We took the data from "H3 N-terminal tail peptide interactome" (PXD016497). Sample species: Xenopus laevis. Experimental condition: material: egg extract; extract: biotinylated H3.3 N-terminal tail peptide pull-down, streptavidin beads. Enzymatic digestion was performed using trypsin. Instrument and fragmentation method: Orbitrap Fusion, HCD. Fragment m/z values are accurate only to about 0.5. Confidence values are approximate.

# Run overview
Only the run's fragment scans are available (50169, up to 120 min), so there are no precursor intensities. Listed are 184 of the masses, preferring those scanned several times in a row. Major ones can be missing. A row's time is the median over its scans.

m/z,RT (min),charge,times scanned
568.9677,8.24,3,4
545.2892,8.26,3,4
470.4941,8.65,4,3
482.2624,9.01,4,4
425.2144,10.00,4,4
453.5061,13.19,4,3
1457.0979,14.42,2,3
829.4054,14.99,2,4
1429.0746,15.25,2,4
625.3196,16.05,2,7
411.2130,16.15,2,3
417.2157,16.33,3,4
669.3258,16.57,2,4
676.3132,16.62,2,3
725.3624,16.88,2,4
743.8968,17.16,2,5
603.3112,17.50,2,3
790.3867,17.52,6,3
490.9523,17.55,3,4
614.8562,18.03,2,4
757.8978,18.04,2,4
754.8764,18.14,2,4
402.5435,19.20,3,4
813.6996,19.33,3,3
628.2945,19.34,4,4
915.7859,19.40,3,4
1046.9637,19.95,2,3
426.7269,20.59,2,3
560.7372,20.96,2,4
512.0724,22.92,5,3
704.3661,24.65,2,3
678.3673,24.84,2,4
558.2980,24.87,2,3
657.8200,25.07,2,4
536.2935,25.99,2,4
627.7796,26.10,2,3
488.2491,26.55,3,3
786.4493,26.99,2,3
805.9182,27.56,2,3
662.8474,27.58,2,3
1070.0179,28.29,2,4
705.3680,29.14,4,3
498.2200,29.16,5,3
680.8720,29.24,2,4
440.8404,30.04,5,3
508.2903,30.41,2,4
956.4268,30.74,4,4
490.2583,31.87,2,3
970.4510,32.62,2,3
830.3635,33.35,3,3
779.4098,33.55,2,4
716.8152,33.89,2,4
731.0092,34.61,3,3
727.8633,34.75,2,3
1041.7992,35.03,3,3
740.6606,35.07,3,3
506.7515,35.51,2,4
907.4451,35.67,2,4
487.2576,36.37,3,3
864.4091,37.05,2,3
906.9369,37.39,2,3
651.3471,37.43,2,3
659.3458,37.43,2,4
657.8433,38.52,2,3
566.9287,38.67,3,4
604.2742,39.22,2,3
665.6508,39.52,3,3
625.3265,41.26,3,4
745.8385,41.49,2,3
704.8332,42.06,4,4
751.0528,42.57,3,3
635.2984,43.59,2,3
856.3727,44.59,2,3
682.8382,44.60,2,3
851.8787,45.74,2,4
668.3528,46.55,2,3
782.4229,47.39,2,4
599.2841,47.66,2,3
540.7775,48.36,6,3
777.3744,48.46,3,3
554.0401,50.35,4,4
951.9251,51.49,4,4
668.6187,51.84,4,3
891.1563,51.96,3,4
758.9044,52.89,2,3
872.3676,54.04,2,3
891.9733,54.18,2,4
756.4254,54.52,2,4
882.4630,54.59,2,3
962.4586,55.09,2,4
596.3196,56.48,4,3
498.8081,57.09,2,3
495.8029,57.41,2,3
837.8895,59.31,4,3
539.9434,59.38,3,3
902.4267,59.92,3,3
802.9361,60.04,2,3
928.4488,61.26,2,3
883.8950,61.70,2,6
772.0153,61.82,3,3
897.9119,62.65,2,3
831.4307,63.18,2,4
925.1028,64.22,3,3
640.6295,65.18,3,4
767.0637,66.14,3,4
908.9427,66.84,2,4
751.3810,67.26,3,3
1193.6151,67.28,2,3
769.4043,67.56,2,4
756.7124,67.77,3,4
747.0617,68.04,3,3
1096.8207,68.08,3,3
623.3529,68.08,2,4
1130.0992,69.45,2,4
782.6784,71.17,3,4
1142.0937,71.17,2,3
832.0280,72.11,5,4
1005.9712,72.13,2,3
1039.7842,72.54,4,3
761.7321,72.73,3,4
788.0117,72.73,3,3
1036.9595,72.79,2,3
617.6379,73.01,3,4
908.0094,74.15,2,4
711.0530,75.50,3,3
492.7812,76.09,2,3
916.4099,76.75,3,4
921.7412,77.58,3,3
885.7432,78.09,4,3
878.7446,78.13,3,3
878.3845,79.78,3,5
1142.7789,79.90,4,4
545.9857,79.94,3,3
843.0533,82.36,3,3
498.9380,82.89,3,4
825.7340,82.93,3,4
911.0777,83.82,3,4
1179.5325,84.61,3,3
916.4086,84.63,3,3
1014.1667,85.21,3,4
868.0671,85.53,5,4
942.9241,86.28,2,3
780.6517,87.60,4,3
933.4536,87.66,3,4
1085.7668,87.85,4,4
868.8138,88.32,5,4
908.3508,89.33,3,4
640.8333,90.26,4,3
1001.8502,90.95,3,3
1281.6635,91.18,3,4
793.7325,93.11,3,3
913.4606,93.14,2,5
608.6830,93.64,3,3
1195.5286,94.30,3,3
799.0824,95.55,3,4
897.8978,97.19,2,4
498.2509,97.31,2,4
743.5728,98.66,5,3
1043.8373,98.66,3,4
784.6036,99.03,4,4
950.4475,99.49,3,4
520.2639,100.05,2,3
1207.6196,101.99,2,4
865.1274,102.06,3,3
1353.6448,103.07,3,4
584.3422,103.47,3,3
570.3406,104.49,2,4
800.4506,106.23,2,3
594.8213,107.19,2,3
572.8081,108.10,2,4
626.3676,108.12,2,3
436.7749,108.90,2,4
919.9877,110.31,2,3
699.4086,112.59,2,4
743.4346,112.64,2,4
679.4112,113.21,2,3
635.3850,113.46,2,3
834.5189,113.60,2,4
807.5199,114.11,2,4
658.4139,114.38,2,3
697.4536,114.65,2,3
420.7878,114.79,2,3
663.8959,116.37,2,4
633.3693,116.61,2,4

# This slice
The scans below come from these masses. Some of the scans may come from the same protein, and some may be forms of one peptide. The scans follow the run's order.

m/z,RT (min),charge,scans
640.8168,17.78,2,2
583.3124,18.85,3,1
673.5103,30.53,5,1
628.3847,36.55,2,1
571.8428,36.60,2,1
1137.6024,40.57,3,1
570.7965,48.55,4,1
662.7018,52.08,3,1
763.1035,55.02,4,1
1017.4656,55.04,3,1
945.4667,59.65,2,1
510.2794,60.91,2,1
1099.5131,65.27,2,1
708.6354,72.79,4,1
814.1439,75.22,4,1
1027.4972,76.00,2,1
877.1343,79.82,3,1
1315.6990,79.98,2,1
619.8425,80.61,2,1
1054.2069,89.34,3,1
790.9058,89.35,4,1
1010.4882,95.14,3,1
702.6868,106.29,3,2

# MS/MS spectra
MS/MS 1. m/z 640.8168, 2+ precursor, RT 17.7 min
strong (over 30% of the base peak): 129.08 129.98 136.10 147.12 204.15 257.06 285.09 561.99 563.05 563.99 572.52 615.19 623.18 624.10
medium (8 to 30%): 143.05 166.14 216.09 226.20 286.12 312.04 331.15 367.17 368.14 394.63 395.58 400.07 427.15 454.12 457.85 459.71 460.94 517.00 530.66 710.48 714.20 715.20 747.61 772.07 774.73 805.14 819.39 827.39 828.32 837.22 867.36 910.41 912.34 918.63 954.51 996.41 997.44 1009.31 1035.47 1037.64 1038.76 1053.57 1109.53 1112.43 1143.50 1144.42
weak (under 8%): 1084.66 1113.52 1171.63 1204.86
Peptide call: HFDSQVISYGK
P(correct): 99%
From: Phosphatidylinositol-3-phosphatase SAC1 (sacm1l, Q6GM29)
Peak assignments: 129.08 (y(1)-H2O), 136.10 (Imm-Y), 147.12 (y(1)), 204.15 (y(2)), 257.06 (a(2)), 285.09 (b(2)), 367.17 (y(3)), 400.07 (b(3)), 454.12 (y(4)), 457.85 (b(8)²⁺), 572.52 (y(10)²⁺), 615.19 (b(5)), 714.20 (b(6)), 827.39 (b(7)), 996.41 (y(9)), 997.44 (y(9) isotope), 1143.50 (y(10)), 1144.42 (y(10) isotope)

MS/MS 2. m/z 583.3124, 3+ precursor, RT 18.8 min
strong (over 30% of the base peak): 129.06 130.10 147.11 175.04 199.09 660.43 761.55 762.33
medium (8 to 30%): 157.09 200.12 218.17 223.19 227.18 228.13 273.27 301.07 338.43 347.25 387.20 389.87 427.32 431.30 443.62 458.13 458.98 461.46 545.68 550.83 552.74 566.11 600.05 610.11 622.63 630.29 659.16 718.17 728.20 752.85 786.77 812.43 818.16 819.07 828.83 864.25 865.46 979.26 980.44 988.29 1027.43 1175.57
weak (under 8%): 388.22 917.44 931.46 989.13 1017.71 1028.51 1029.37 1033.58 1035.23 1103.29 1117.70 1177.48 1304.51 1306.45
Peptide call: LLSDSEKRPFIDEAK
P(correct): 99%
From: Transcription factor Sox-3-B (sox3-b, Q5FWM3)
Peak assignments: 129.06 (y(1)-H2O), 147.11 (y(1)), 199.09 (a(2)), 218.17 (y(2)), 227.18 (b(2)), 347.25 (y(3)), 387.20 (b(7)²⁺), 545.68 (y(14)³⁺), 552.74 (y(9)²⁺), 660.43 (y(11)²⁺), 718.17 (y(12)²⁺), 761.55 (y(13)²⁺), 818.16 (y(14)²⁺)

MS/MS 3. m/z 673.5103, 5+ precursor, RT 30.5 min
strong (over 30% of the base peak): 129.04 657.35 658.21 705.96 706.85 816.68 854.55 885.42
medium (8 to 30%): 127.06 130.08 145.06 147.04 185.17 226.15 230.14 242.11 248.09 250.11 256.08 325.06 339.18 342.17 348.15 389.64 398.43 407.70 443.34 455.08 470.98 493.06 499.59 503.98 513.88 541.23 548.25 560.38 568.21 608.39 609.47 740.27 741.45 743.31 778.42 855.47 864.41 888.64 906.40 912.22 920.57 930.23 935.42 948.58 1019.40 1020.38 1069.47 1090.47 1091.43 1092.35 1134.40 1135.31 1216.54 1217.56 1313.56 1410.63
Peptide call: GSEPSTAATDDDDFDDDKAPPPAIAPRPEHTK
P(correct): 99%
From: a variant or close relative of non-specific serine/threonine protein kinase (pak2.L, A0A1L8GBH3)
Peak assignments: 127.06 (b(2)-H2O), 129.04 (y(1)-H2O), 145.06 (b(2)), 147.04 (y(1)), 230.14 (y(2)-H2O), 248.09 (y(2)), 256.08 (b(3)-H2O), 541.23 (b(6)-H2O), 560.38 (y(10)²⁺), 657.35 (y(12)²⁺), 705.96 (y(13)²⁺), 741.45 (y(14)²⁺), 816.68 (y(22)³⁺), 864.41 (y(7)), 888.64 (y(24)³⁺), 920.57 (y(17)²⁺), 935.42 (y(8)), 1216.54 (y(11)), 1313.56 (y(12)), 1410.63 (y(13))

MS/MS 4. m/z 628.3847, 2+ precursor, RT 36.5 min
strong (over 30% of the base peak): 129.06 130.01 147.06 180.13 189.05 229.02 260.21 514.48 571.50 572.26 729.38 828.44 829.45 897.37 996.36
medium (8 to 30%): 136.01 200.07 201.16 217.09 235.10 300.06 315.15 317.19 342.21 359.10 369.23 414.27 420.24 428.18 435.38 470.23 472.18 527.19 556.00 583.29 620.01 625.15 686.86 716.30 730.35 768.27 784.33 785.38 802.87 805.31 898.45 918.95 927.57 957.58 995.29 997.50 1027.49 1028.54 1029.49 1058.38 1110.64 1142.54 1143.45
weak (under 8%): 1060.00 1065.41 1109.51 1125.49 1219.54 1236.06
Peptide call: LDAQVKEIVLK
P(correct): 99%
From: Dolichyl-diphosphooligosaccharide--protein glycosyltransferase subunit 1 (rpn1.L, Q7ZXV2)
Peak assignments: 129.06 (y(1)-H2O), 147.06 (y(1)), 201.16 (a(2)), 229.02 (b(2)), 260.21 (y(2)), 300.06 (b(3)), 342.21 (y(3)-NH3), 359.10 (y(3)), 428.18 (b(4)), 472.18 (y(4)), 514.48 (y(9)²⁺), 527.19 (b(5)), 583.29 (y(5)-H2O), 729.38 (y(6)), 730.35 (y(6) isotope), 784.33 (b(7)), 785.38 (b(7) isotope), 828.44 (y(7)), 897.37 (b(8)), 898.45 (b(8) isotope), 996.36 (b(9)), 997.50 (b(9) isotope), 1027.49 (y(9)), 1109.51 (b(10)), 1125.49 (y(10)-NH3), 1142.54 (y(10))

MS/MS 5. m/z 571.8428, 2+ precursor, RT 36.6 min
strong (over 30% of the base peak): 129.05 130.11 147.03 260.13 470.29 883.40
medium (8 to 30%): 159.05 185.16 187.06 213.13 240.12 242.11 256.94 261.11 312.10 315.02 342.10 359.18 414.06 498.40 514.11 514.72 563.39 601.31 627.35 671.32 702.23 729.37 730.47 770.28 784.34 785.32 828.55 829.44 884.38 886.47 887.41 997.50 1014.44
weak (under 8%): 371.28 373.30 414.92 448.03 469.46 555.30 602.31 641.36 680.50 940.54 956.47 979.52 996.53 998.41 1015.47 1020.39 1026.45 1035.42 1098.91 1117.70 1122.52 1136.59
Compared with scan 4, this peptide measures about 113.08 Da lighter. Shared peaks include that scan's y(1), y(2), y(3), y(6), y(7) and y(9)²⁺. Moved by the same mass: that scan's b(3) to 187.06 (b(2) here), b(4) to 315.02 (b(3) here), b(5) to 414.06 (b(4) here), b(7) to 671.32 (b(6) here), b(8) to 784.34 (b(7) here).
Peptide call: DAQVKEIVLK
P(correct): 99%
From: Dolichyl-diphosphooligosaccharide--protein glycosyltransferase subunit 1 (rpn1.L, Q7ZXV2)
Peak assignments: 129.05 (y(1)-H2O), 147.03 (y(1)), 159.05 (a(2)), 187.06 (b(2)), 242.11 (y(2)-H2O), 260.13 (y(2)), 315.02 (b(3)), 342.10 (y(3)-NH3), 359.18 (y(3)), 414.06 (b(4)), 514.72 (y(9)²⁺), 601.31 (y(5)), 602.31 (y(5) isotope), 671.32 (b(6)), 729.37 (y(6)), 784.34 (b(7)), 785.32 (b(7) isotope), 828.55 (y(7)), 883.40 (b(8)), 884.38 (b(8) isotope), 956.47 (y(8)), 979.52 (b(9)-NH3), 996.53 (b(9))

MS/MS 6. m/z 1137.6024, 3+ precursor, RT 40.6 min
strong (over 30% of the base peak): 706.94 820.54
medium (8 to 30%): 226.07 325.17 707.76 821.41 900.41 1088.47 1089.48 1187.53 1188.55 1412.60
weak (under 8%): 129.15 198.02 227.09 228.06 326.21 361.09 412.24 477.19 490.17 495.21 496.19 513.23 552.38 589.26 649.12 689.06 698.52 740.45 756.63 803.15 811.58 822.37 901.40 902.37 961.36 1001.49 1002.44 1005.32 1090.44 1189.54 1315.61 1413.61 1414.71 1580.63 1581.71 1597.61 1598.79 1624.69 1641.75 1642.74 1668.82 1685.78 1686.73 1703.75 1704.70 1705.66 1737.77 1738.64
Peptide call: no confident match

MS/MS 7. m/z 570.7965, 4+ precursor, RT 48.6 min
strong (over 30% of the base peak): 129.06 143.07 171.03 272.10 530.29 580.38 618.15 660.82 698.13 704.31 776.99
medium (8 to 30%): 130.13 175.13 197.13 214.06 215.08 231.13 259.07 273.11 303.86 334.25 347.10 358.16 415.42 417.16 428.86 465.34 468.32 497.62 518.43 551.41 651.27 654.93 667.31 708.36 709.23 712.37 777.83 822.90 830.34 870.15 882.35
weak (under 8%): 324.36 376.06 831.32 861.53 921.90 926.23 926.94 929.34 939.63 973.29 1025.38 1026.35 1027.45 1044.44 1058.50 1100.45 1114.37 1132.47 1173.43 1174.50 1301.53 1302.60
Peptide call: GLEEISVHNKDEVYHILER
P(correct): 99%
From: Kinesin-like protein KIF11-B (kif11-b, P28025)
Peak assignments: 143.07 (a(2)), 171.03 (b(2)), 175.13 (y(1)), 215.08 (b(4)²⁺), 272.10 (a(3)), 334.25 (y(5)²⁺), 417.16 (y(3)), 465.34 (y(7)²⁺), 518.43 (y(12)³⁺), 530.29 (y(4)), 551.41 (y(13)³⁺), 580.38 (y(14)³⁺), 618.15 (y(15)³⁺), 651.27 (y(10)²⁺), 667.31 (y(5)), 704.31 (y(17)³⁺), 708.36 (y(11)²⁺), 776.99 (y(12)²⁺), 830.34 (y(6)), 831.32 (y(6) isotope), 870.15 (y(14)²⁺), 926.94 (y(15)²⁺), 929.34 (y(7)), 1044.44 (b(18)-H2O²⁺), 1058.50 (y(8)), 1173.43 (y(9)), 1174.50 (y(9) isotope), 1301.53 (y(10))

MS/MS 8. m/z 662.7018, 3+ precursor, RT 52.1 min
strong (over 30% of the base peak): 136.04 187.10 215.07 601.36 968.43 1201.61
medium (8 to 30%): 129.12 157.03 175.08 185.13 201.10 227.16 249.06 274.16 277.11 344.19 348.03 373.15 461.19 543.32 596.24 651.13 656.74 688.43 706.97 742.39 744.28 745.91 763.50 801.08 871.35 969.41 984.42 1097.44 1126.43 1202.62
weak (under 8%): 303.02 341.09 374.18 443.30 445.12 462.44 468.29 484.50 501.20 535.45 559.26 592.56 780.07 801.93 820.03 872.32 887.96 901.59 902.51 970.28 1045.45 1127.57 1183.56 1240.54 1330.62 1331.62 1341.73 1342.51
Peptide call: ALYLIATNGTPELQKPEK
P(correct): 99%
From: non-specific serine/threonine protein kinase (pak2.L, A0A1L8GBH3)
Peak assignments: 136.04 (Imm-Y), 157.03 (a(2)), 185.13 (b(2)), 187.10 (y(3)²⁺), 348.03 (b(3)), 373.15 (y(3)), 443.30 (b(4)-H2O), 461.19 (b(4)), 501.20 (y(4)), 535.45 (y(9)²⁺), 601.36 (y(16)³⁺), 656.74 (p-H2O³⁺), 706.97 (y(13)²⁺), 742.39 (y(6)), 763.50 (y(14)²⁺), 820.03 (y(15)²⁺), 871.35 (y(7)), 872.32 (y(7) isotope), 901.59 (y(16)²⁺), 968.43 (y(8)), 969.41 (y(8) isotope), 1097.44 (b(11)-H2O), 1126.43 (y(10)), 1127.57 (y(10) isotope), 1240.54 (y(11)), 1341.73 (y(12))

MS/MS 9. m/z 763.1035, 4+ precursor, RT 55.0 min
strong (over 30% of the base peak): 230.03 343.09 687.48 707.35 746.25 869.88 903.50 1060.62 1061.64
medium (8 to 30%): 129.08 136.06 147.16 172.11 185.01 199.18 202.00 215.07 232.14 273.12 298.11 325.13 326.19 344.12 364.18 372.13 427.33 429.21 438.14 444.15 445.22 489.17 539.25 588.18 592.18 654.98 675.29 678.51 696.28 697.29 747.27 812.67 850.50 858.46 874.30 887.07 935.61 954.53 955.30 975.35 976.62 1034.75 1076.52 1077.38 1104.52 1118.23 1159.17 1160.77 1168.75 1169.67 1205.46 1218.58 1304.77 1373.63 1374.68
Peptide call: NDITGNVTDPDHFSYPAETTQAWKEGR
P(correct): 99%
From: NAD(P)H dehydrogenase [quinone] 1 (nqo1.L, A0A8J0UYD8)
Peak assignments: 136.06 (Imm-Y), 202.00 (a(2)), 215.07 (y(2)-NH3), 230.03 (b(2)), 232.14 (y(2)), 325.13 (b(3)-H2O), 343.09 (b(3)), 444.15 (b(4)), 489.17 (y(4)), 675.29 (y(5)), 687.48 (y(12)²⁺), 696.28 (b(7)-H2O), 707.35 (y(18)³⁺), 746.25 (y(6)), 812.67 (y(14)²⁺ or y(21)³⁺), 850.50 (y(22)³⁺), 874.30 (y(7)), 903.50 (y(24)³⁺), 954.53 (y(16)²⁺), 975.35 (y(8)), 1060.62 (y(18)²⁺), 1076.52 (y(9)), 1077.38 (y(9) isotope), 1118.23 (y(19)²⁺), 1168.75 (y(20)²⁺), 1205.46 (y(10)), 1373.63 (y(12)), 1374.68 (y(12) isotope)

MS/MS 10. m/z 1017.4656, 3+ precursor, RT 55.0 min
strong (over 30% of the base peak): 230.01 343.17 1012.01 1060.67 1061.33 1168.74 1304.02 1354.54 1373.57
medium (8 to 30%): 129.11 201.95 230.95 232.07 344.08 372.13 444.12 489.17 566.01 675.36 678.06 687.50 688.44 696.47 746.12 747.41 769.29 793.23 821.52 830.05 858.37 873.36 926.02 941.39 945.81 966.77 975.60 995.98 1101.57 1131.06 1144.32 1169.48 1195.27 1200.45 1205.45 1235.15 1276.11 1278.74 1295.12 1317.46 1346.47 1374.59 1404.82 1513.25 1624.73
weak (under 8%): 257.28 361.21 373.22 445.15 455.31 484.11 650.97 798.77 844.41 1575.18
Relative to scan 9, the neutral mass is about 0.99 Da heavier. The peaks in common include scan 9's y(4), y(5), y(8), y(10), y(12), y(12)²⁺, y(18)²⁺ and y(20)²⁺.
Peptide call: NDITGN(+0.98)VTDPDHFSYPAETTQAWKEGR
P(correct): 50%
Could also be: NDITGNVTDPDHFSYPAETTQAWKEGR isolated at M+1 - 10%; NDITGNVTDPDHFSYPAETTQ(+0.98)AWKEGR - 5%
From: NAD(P)H dehydrogenase [quinone] 1 (nqo1.L, A0A8J0UYD8), if the peptide is right
Peak assignments (best match): 201.95 (a(2)), 230.01 (b(2)), 232.07 (y(2)), 343.17 (b(3)), 361.21 (y(3)), 444.12 (b(4)), 445.15 (b(4) isotope), 484.11 (b(5)-NH3), 489.17 (y(4)), 675.36 (y(5)), 687.50 (y(12)²⁺), 746.12 (y(6) or y(19)³⁺), 769.29 (y(13)²⁺), 941.39 (y(25)³⁺), 975.60 (y(8)), 1012.01 (y(17)²⁺), 1060.67 (y(18)²⁺), 1168.74 (y(20)²⁺), 1205.45 (y(10)), 1295.12 (y(23)-H2O²⁺), 1304.02 (y(23)²⁺), 1354.54 (y(24)²⁺), 1373.57 (y(12)), 1374.59 (y(12) isotope)

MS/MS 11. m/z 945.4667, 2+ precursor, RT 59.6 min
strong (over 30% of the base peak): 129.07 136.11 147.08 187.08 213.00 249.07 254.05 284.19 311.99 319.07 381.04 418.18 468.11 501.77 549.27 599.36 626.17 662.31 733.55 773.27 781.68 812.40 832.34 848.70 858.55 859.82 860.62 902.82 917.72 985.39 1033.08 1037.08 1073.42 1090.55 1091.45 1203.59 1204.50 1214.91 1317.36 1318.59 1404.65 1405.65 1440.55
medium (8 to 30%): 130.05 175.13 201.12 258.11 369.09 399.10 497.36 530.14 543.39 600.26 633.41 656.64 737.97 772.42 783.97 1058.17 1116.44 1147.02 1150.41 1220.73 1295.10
Peptide call: SSPDVSNINQDALMVTAK
P(correct): 99%
From: Chromatin accessibility complex protein 1 (chrac1.S, A0A1L8FU25)
Peak assignments: 129.07 (y(1)-H2O), 147.08 (y(1) or a(2)), 175.13 (b(2)), 201.12 (y(2)-NH3), 254.05 (b(3)-H2O), 319.07 (y(3)), 369.09 (b(4)-H2O), 418.18 (y(4)), 468.11 (b(5)-H2O), 549.27 (y(5)), 662.31 (y(6)), 772.42 (a(8)), 858.55 (y(16)²⁺), 1090.55 (y(10)), 1203.59 (y(11)), 1204.50 (y(11) isotope), 1404.65 (y(13)), 1405.65 (y(13) isotope)

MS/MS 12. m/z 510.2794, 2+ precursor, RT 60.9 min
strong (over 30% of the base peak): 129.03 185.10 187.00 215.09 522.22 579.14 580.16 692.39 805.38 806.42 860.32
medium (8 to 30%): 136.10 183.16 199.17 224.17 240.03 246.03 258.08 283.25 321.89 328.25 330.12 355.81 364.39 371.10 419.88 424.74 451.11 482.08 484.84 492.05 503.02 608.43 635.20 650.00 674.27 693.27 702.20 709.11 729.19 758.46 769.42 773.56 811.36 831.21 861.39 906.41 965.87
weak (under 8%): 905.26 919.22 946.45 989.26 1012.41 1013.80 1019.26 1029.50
Peptide call: DVLLEQFR
P(correct): 90%
From: Kinesin-like protein KIF11-B (kif11-b, P28025) (or a close relative)
Peak assignments: 187.00 (a(2)), 215.09 (b(2)), 328.25 (b(3)), 579.14 (y(4)), 674.27 (y(5)-H2O), 692.39 (y(5)), 693.27 (y(5) isotope), 805.38 (y(6))

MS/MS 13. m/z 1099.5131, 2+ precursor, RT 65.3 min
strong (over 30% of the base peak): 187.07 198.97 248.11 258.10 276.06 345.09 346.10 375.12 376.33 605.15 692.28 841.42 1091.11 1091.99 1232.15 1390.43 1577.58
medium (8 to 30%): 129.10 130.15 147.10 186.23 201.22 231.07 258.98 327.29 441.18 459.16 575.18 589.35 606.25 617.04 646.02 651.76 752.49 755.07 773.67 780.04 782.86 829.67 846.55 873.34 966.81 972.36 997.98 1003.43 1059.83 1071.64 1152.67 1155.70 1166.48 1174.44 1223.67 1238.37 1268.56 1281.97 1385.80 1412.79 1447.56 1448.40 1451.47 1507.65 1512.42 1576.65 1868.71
Peptide call: QFVTFEGSHYFYSPYPTK
P(correct): 99%
From: Dolichyl-diphosphooligosaccharide--protein glycosyltransferase subunit 1 (rpn1.L, Q7ZXV2)
Peak assignments: 129.10 (y(1)-H2O), 147.10 (y(1)), 231.07 (y(2)-NH3), 248.11 (y(2) or a(2)), 258.10 (b(2)-H2O), 276.06 (b(2)), 345.09 (y(3)), 375.12 (b(3)), 459.16 (b(4)-NH3), 605.15 (y(5) or b(5)-H2O), 651.76 (y(10)²⁺), 692.28 (y(6)), 1576.65 (b(13)-NH3)

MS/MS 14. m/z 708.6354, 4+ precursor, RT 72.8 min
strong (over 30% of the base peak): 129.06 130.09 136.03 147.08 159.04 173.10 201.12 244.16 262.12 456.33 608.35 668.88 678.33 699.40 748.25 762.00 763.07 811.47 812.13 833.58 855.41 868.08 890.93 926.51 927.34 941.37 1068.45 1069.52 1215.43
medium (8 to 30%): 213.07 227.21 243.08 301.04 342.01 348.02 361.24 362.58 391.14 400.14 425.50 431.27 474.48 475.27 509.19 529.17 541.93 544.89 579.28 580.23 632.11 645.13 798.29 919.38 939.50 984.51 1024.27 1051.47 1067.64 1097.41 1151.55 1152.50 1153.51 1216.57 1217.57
Peptide call: YHVEVNRVPAGNWVLIEGVDQPIVK
P(correct): 99%
From: 116 kDa U5 small nuclear ribonucleoprotein component (eftud2.S, Q7ZXZ9)
Peak assignments: 129.06 (y(1)-H2O), 136.03 (Imm-Y), 147.08 (y(1)), 159.04 (Imm-W), 301.04 (b(2)), 400.14 (b(3)), 456.33 (y(4)), 529.17 (b(4)), 579.28 (b(15)³⁺), 668.88 (b(12)²⁺), 699.40 (y(6)), 748.25 (y(13)²⁺), 762.00 (b(13)²⁺), 798.29 (y(7)), 811.47 (b(14)²⁺), 855.41 (y(8)), 868.08 (b(15)²⁺), 984.51 (y(9)), 1097.41 (y(10))

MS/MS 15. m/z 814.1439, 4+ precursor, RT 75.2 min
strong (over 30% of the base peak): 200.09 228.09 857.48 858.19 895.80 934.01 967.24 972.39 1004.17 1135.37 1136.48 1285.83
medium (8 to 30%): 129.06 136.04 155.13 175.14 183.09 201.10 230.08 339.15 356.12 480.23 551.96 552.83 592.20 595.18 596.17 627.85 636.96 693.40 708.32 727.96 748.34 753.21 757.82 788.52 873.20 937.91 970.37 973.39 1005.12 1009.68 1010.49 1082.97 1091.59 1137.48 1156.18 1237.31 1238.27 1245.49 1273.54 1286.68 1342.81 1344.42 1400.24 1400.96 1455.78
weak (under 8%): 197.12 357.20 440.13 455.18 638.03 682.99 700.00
Peptide call: NLQVDNPYEINRAPDELHYTYLDTFGR
P(correct): 99%
From: Dolichyl-diphosphooligosaccharide--protein glycosyltransferase subunit 1 (rpn1.L, Q7ZXV2)
Peak assignments: 136.04 (Imm-Y), 175.14 (y(1)), 200.09 (a(2)), 228.09 (b(2)), 339.15 (b(3)-NH3), 356.12 (b(3)), 357.20 (b(3) isotope), 455.18 (b(4)), 480.23 (y(4)), 595.18 (y(5)), 636.96 (y(10)²⁺), 693.40 (y(11)²⁺), 708.32 (y(6)), 727.96 (y(18)³⁺), 757.82 (y(12)²⁺), 857.48 (y(21)³⁺), 895.80 (y(22)³⁺), 934.01 (y(23)³⁺), 972.39 (y(8)), 973.39 (y(8) isotope), 1009.68 (y(25)³⁺), 1135.37 (y(9)), 1136.48 (y(9) isotope), 1237.31 (y(20)²⁺), 1273.54 (b(21)²⁺), 1285.83 (y(21)²⁺), 1342.81 (y(22)²⁺), 1400.24 (y(23)²⁺)

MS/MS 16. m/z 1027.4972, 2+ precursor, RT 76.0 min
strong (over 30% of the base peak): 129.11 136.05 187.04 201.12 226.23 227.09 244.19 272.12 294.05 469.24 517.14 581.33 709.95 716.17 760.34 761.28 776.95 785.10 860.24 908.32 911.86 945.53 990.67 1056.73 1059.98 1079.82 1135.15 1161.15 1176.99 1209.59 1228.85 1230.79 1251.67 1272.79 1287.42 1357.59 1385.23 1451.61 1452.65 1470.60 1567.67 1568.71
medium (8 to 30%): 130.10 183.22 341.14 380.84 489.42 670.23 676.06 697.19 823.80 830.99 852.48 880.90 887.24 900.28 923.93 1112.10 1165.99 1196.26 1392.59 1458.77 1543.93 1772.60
Peptide call: no reliable match

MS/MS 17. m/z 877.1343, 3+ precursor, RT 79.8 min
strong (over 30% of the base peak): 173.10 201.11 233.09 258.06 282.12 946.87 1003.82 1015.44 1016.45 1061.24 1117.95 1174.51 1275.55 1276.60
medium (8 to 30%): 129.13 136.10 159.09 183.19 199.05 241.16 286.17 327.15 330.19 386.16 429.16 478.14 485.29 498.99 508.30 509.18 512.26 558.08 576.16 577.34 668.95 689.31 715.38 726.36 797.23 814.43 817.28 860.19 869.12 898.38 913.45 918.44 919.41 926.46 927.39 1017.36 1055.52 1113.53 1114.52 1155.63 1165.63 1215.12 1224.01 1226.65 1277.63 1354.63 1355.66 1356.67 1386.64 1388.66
Peptide call: VTVETVFTHVLQPYPTQITQAEK
P(correct): 99%
From: Dolichyl-diphosphooligosaccharide--protein glycosyltransferase subunit 1 (rpn1.L, Q7ZXV2)
Peak assignments: 136.10 (Imm-Y), 173.10 (a(2)), 201.11 (b(2)), 258.06 (y(2)-H2O), 282.12 (b(3)-H2O), 429.16 (b(4)), 512.26 (b(5)-H2O), 576.16 (y(5)), 577.34 (y(5) isotope), 668.95 (b(12)-H2O²⁺), 689.31 (y(6)), 726.36 (b(13)²⁺), 817.28 (y(7)), 898.38 (b(16)-NH3²⁺ or b(16)-H2O²⁺), 918.44 (y(8)), 1015.44 (y(9)), 1016.45 (y(9) isotope), 1113.53 (b(10)), 1114.52 (b(10) isotope), 1165.63 (y(20)²⁺), 1215.12 (y(21)²⁺), 1226.65 (b(11)), 1275.55 (y(11)), 1276.60 (y(11) isotope), 1354.63 (b(12)), 1355.66 (b(12) isotope), 1386.64 (y(12)-NH3)

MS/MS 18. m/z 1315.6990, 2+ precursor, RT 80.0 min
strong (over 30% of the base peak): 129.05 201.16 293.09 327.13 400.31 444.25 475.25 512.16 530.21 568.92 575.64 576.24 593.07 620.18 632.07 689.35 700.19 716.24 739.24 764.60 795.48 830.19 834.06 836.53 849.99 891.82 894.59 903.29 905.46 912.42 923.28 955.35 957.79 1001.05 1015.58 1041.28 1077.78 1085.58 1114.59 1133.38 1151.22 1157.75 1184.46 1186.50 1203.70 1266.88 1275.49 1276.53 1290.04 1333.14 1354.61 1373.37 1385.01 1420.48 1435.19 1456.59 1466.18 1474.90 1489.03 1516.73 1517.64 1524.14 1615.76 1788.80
Peptide call: VTVETVFTHVLQPYPTQITQAEK isolated at M+1
P(correct): 85%
From: Dolichyl-diphosphooligosaccharide--protein glycosyltransferase subunit 1 (rpn1.L, Q7ZXV2)
Peak assignments: 129.05 (y(1)-H2O), 201.16 (b(2)), 475.25 (y(4)), 512.16 (b(5)-H2O), 530.21 (b(5)), 576.24 (y(5)), 689.35 (y(6)), 1001.05 (y(17)²⁺), 1015.58 (y(9)), 1275.49 (y(11)), 1276.53 (y(11) isotope), 1354.61 (b(12)), 1516.73 (y(13)), 1517.64 (y(13) isotope), 1615.76 (y(14))

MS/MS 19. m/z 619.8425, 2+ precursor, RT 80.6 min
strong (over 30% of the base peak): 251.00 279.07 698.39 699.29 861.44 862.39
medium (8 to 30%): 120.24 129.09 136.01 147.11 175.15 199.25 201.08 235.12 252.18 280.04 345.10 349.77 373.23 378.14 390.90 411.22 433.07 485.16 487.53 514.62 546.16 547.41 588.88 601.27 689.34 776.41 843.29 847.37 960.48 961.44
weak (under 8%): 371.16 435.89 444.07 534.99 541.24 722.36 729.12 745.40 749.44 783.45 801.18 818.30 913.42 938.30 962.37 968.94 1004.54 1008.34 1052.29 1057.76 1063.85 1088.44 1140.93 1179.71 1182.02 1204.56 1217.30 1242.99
Peptide call: DYVYPSLLIR
P(correct): 99%
From: a variant or close relative of Kinesin-like protein KIF11-B (kif11-b, P28025)
Peak assignments: 136.01 (Imm-Y), 175.15 (y(1)), 251.00 (a(2)), 279.07 (b(2)), 349.77 (y(6)²⁺), 378.14 (b(3)), 541.24 (b(4)), 601.27 (y(5)), 698.39 (y(6)), 699.29 (y(6) isotope), 861.44 (y(7)), 862.39 (y(7) isotope), 960.48 (y(8)), 961.44 (y(8) isotope)

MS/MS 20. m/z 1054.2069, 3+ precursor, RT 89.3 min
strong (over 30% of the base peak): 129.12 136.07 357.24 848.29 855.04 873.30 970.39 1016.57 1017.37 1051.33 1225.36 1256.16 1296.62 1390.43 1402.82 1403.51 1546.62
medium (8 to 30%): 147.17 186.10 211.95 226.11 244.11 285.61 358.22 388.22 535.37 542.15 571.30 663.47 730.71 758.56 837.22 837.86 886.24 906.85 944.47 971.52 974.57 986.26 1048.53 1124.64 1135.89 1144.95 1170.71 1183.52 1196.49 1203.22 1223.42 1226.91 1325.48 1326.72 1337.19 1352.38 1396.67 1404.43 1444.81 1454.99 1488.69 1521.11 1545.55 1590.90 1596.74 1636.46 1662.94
Peptide call: LGNPTRSEDLIEYGPFKDIAAWSQDPLK
P(correct): 99%
From: Dolichyl-diphosphooligosaccharide--protein glycosyltransferase subunit 1 (rpn1.L, Q7ZXV2)
Peak assignments: 129.12 (y(1)-H2O), 136.07 (Imm-Y), 147.17 (y(1)), 357.24 (y(3)), 358.22 (y(3) isotope), 542.15 (b(10)²⁺), 663.47 (b(12)²⁺), 837.22 (b(8)-H2O or y(15)²⁺), 873.30 (y(7)), 886.24 (b(16)-H2O²⁺), 944.47 (y(8)), 970.39 (b(9)), 971.52 (b(9) isotope), 1016.57 (y(27)³⁺), 1017.37 (b(18)²⁺), 1196.49 (b(11)), 1325.48 (b(12)), 1390.43 (y(24)²⁺), 1402.82 (b(25)²⁺), 1488.69 (b(13)), 1545.55 (b(14))

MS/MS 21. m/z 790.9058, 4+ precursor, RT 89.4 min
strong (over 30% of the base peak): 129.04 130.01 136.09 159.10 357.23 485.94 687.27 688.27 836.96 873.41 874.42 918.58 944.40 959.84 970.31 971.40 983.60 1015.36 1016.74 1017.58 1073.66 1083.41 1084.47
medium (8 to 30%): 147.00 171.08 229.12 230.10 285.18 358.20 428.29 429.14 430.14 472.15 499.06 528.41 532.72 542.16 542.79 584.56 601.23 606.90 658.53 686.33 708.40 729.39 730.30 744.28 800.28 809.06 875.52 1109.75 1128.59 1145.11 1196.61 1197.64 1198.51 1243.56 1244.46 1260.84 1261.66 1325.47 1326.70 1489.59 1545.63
Same neutral mass as scan 20, at another charge and at about the same time. The peaks in common include scan 20's b(10)²⁺, b(11), b(12), b(14), y(1), y(3), y(7) and y(8).
Peptide call: LGNPTRSEDLIEYGPFKDIAAWSQDPLK
P(correct): 99%
From: Dolichyl-diphosphooligosaccharide--protein glycosyltransferase subunit 1 (rpn1.L, Q7ZXV2)
Peak assignments: 129.04 (y(1)-H2O), 130.01 (y(1)-NH3), 136.09 (Imm-Y), 147.00 (y(1)), 159.10 (Imm-W), 171.08 (b(2)), 285.18 (b(3)), 357.23 (y(3)), 358.20 (y(3) isotope), 428.29 (b(8)²⁺), 472.15 (y(4)), 485.94 (b(9)²⁺), 542.16 (b(10)²⁺), 686.33 (y(12)²⁺), 687.27 (y(6)), 688.27 (y(6) isotope), 836.96 (y(15)²⁺), 873.41 (y(7)), 874.42 (y(7) isotope), 918.58 (y(16)²⁺), 944.40 (y(8)), 959.84 (b(17)²⁺ or y(25)³⁺), 970.31 (b(9)), 1015.36 (y(9)), 1016.74 (y(27)³⁺ or b(18)²⁺), 1073.66 (b(19)²⁺), 1083.41 (b(10)), 1084.47 (b(10) isotope), 1128.59 (y(10)), 1196.61 (b(11)), 1197.64 (b(11) isotope), 1243.56 (y(11)), 1261.66 (y(22)²⁺), 1325.47 (b(12)), 1545.63 (b(14))

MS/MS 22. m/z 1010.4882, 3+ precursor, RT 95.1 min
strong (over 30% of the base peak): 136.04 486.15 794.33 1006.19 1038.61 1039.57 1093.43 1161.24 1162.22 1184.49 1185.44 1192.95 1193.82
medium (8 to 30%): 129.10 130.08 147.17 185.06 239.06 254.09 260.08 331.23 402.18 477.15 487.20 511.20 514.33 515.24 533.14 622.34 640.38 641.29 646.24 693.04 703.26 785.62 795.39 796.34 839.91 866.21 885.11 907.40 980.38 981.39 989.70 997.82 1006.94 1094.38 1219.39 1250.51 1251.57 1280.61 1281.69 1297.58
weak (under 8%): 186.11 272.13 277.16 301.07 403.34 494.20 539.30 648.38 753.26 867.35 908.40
Peptide call: THYMIGYNLPSYEYLYNLGDQYALK
P(correct): 99%
From: Dolichyl-diphosphooligosaccharide--protein glycosyltransferase subunit 1 (rpn1.L, Q7ZXV2)
Peak assignments: 129.10 (y(1)-H2O), 136.04 (Imm-Y), 147.17 (y(1)), 239.06 (b(2)), 260.08 (y(2)), 331.23 (y(3)), 402.18 (b(3)), 477.15 (y(4)-NH3), 494.20 (y(4)), 511.20 (y(9)²⁺), 533.14 (b(4)), 622.34 (y(5)), 646.24 (b(5)), 703.26 (b(6)), 785.62 (b(13)²⁺), 794.33 (y(7)), 907.40 (y(8)), 908.40 (y(8) isotope), 980.38 (b(8)), 981.39 (b(8) isotope), 1093.43 (b(9)), 1094.38 (b(9) isotope), 1184.49 (y(10)), 1185.44 (y(10) isotope), 1192.95 (y(20)²⁺), 1280.61 (y(11)-NH3), 1281.69 (y(11)-NH3 isotope), 1297.58 (y(11))

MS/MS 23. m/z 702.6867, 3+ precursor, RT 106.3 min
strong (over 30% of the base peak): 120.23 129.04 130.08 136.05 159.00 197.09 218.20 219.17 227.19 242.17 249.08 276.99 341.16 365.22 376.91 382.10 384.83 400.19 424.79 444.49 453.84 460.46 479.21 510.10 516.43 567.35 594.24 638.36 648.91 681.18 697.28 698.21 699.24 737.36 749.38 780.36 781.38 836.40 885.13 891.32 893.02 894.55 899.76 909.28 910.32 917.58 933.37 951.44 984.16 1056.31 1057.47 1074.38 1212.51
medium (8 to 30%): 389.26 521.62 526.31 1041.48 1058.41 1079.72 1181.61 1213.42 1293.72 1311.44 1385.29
Peptide call: QIVWNGPVGVFEWDNFAK
P(correct): 98%
From: Phosphoglycerate kinase (pgk1.L, Q6DD48)
Peak assignments: 120.23 (Imm-F), 129.04 (y(1)-H2O), 159.00 (Imm-W), 218.20 (y(2)), 242.17 (b(2)), 341.16 (b(3)), 365.22 (y(3)), 479.21 (y(4)), 594.24 (y(5)), 780.36 (y(6)), 781.38 (y(6) isotope), 894.55 (b(8)), 909.28 (y(7)), 933.37 (y(16)²⁺), 951.44 (b(9)), 1056.31 (y(8)), 1057.47 (y(8) isotope), 1212.51 (y(10)), 1213.42 (y(10) isotope), 1293.72 (y(11)-H2O), 1311.44 (y(11))

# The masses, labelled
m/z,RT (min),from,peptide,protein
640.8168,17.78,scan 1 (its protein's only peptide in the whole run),HFDSQVISYGK,sacm1l (rests on one peptide)
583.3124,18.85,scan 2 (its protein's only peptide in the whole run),LLSDSEKRPFIDEAK,sox3-b (rests on one peptide)
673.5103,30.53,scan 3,GSEPSTAATDDDDFDDDKAPPPAIAPRPEHTK,a variant or close relative of pak2.L
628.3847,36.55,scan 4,LDAQVKEIVLK,rpn1.L
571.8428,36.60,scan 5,DAQVKEIVLK,rpn1.L
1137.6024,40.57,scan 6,unknown,-
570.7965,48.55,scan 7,GLEEISVHNKDEVYHILER,kif11-b
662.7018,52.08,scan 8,ALYLIATNGTPELQKPEK,pak2.L
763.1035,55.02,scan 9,NDITGNVTDPDHFSYPAETTQAWKEGR,nqo1.L
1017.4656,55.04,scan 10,NDITGN(+0.98)VTDPDHFSYPAETTQAWKEGR (uncertain),"nqo1.L, if the peptide is right"
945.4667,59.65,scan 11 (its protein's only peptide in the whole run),SSPDVSNINQDALMVTAK,chrac1.S (rests on one peptide)
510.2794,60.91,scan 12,DVLLEQFR,kif11-b (or a close relative)
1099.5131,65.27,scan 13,QFVTFEGSHYFYSPYPTK,rpn1.L
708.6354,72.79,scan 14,YHVEVNRVPAGNWVLIEGVDQPIVK,eftud2.S
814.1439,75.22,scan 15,NLQVDNPYEINRAPDELHYTYLDTFGR,rpn1.L
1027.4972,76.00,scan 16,unknown,-
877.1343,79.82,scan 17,VTVETVFTHVLQPYPTQITQAEK,rpn1.L
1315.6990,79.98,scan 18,VTVETVFTHVLQPYPTQITQAEK isolated at M+1,rpn1.L
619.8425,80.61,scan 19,DYVYPSLLIR,a variant or close relative of kif11-b
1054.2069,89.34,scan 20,LGNPTRSEDLIEYGPFKDIAAWSQDPLK,rpn1.L
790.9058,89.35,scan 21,LGNPTRSEDLIEYGPFKDIAAWSQDPLK,rpn1.L
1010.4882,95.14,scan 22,THYMIGYNLPSYEYLYNLGDQYALK,rpn1.L
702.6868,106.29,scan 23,QIVWNGPVGVFEWDNFAK,pgk1.L

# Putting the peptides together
- Scans 3 and 8: 2 peptides of non-specific serine/threonine protein kinase (pak2.L, A0A1L8GBH3) or of its close relatives.
- Scans 4, 5, 13, 15, 17, 18, 20, 21 and 22: 7 peptides of Dolichyl-diphosphooligosaccharide--protein glycosyltransferase subunit 1 (rpn1.L, Q7ZXV2). These scans cover residues 117-157, 176-203, 316-340, 368-394 and 542-552 of its 595 residues.
- Scans 7, 12 and 19: 3 peptides of Kinesin-like protein KIF11-B (kif11-b, P28025) or of its close relatives.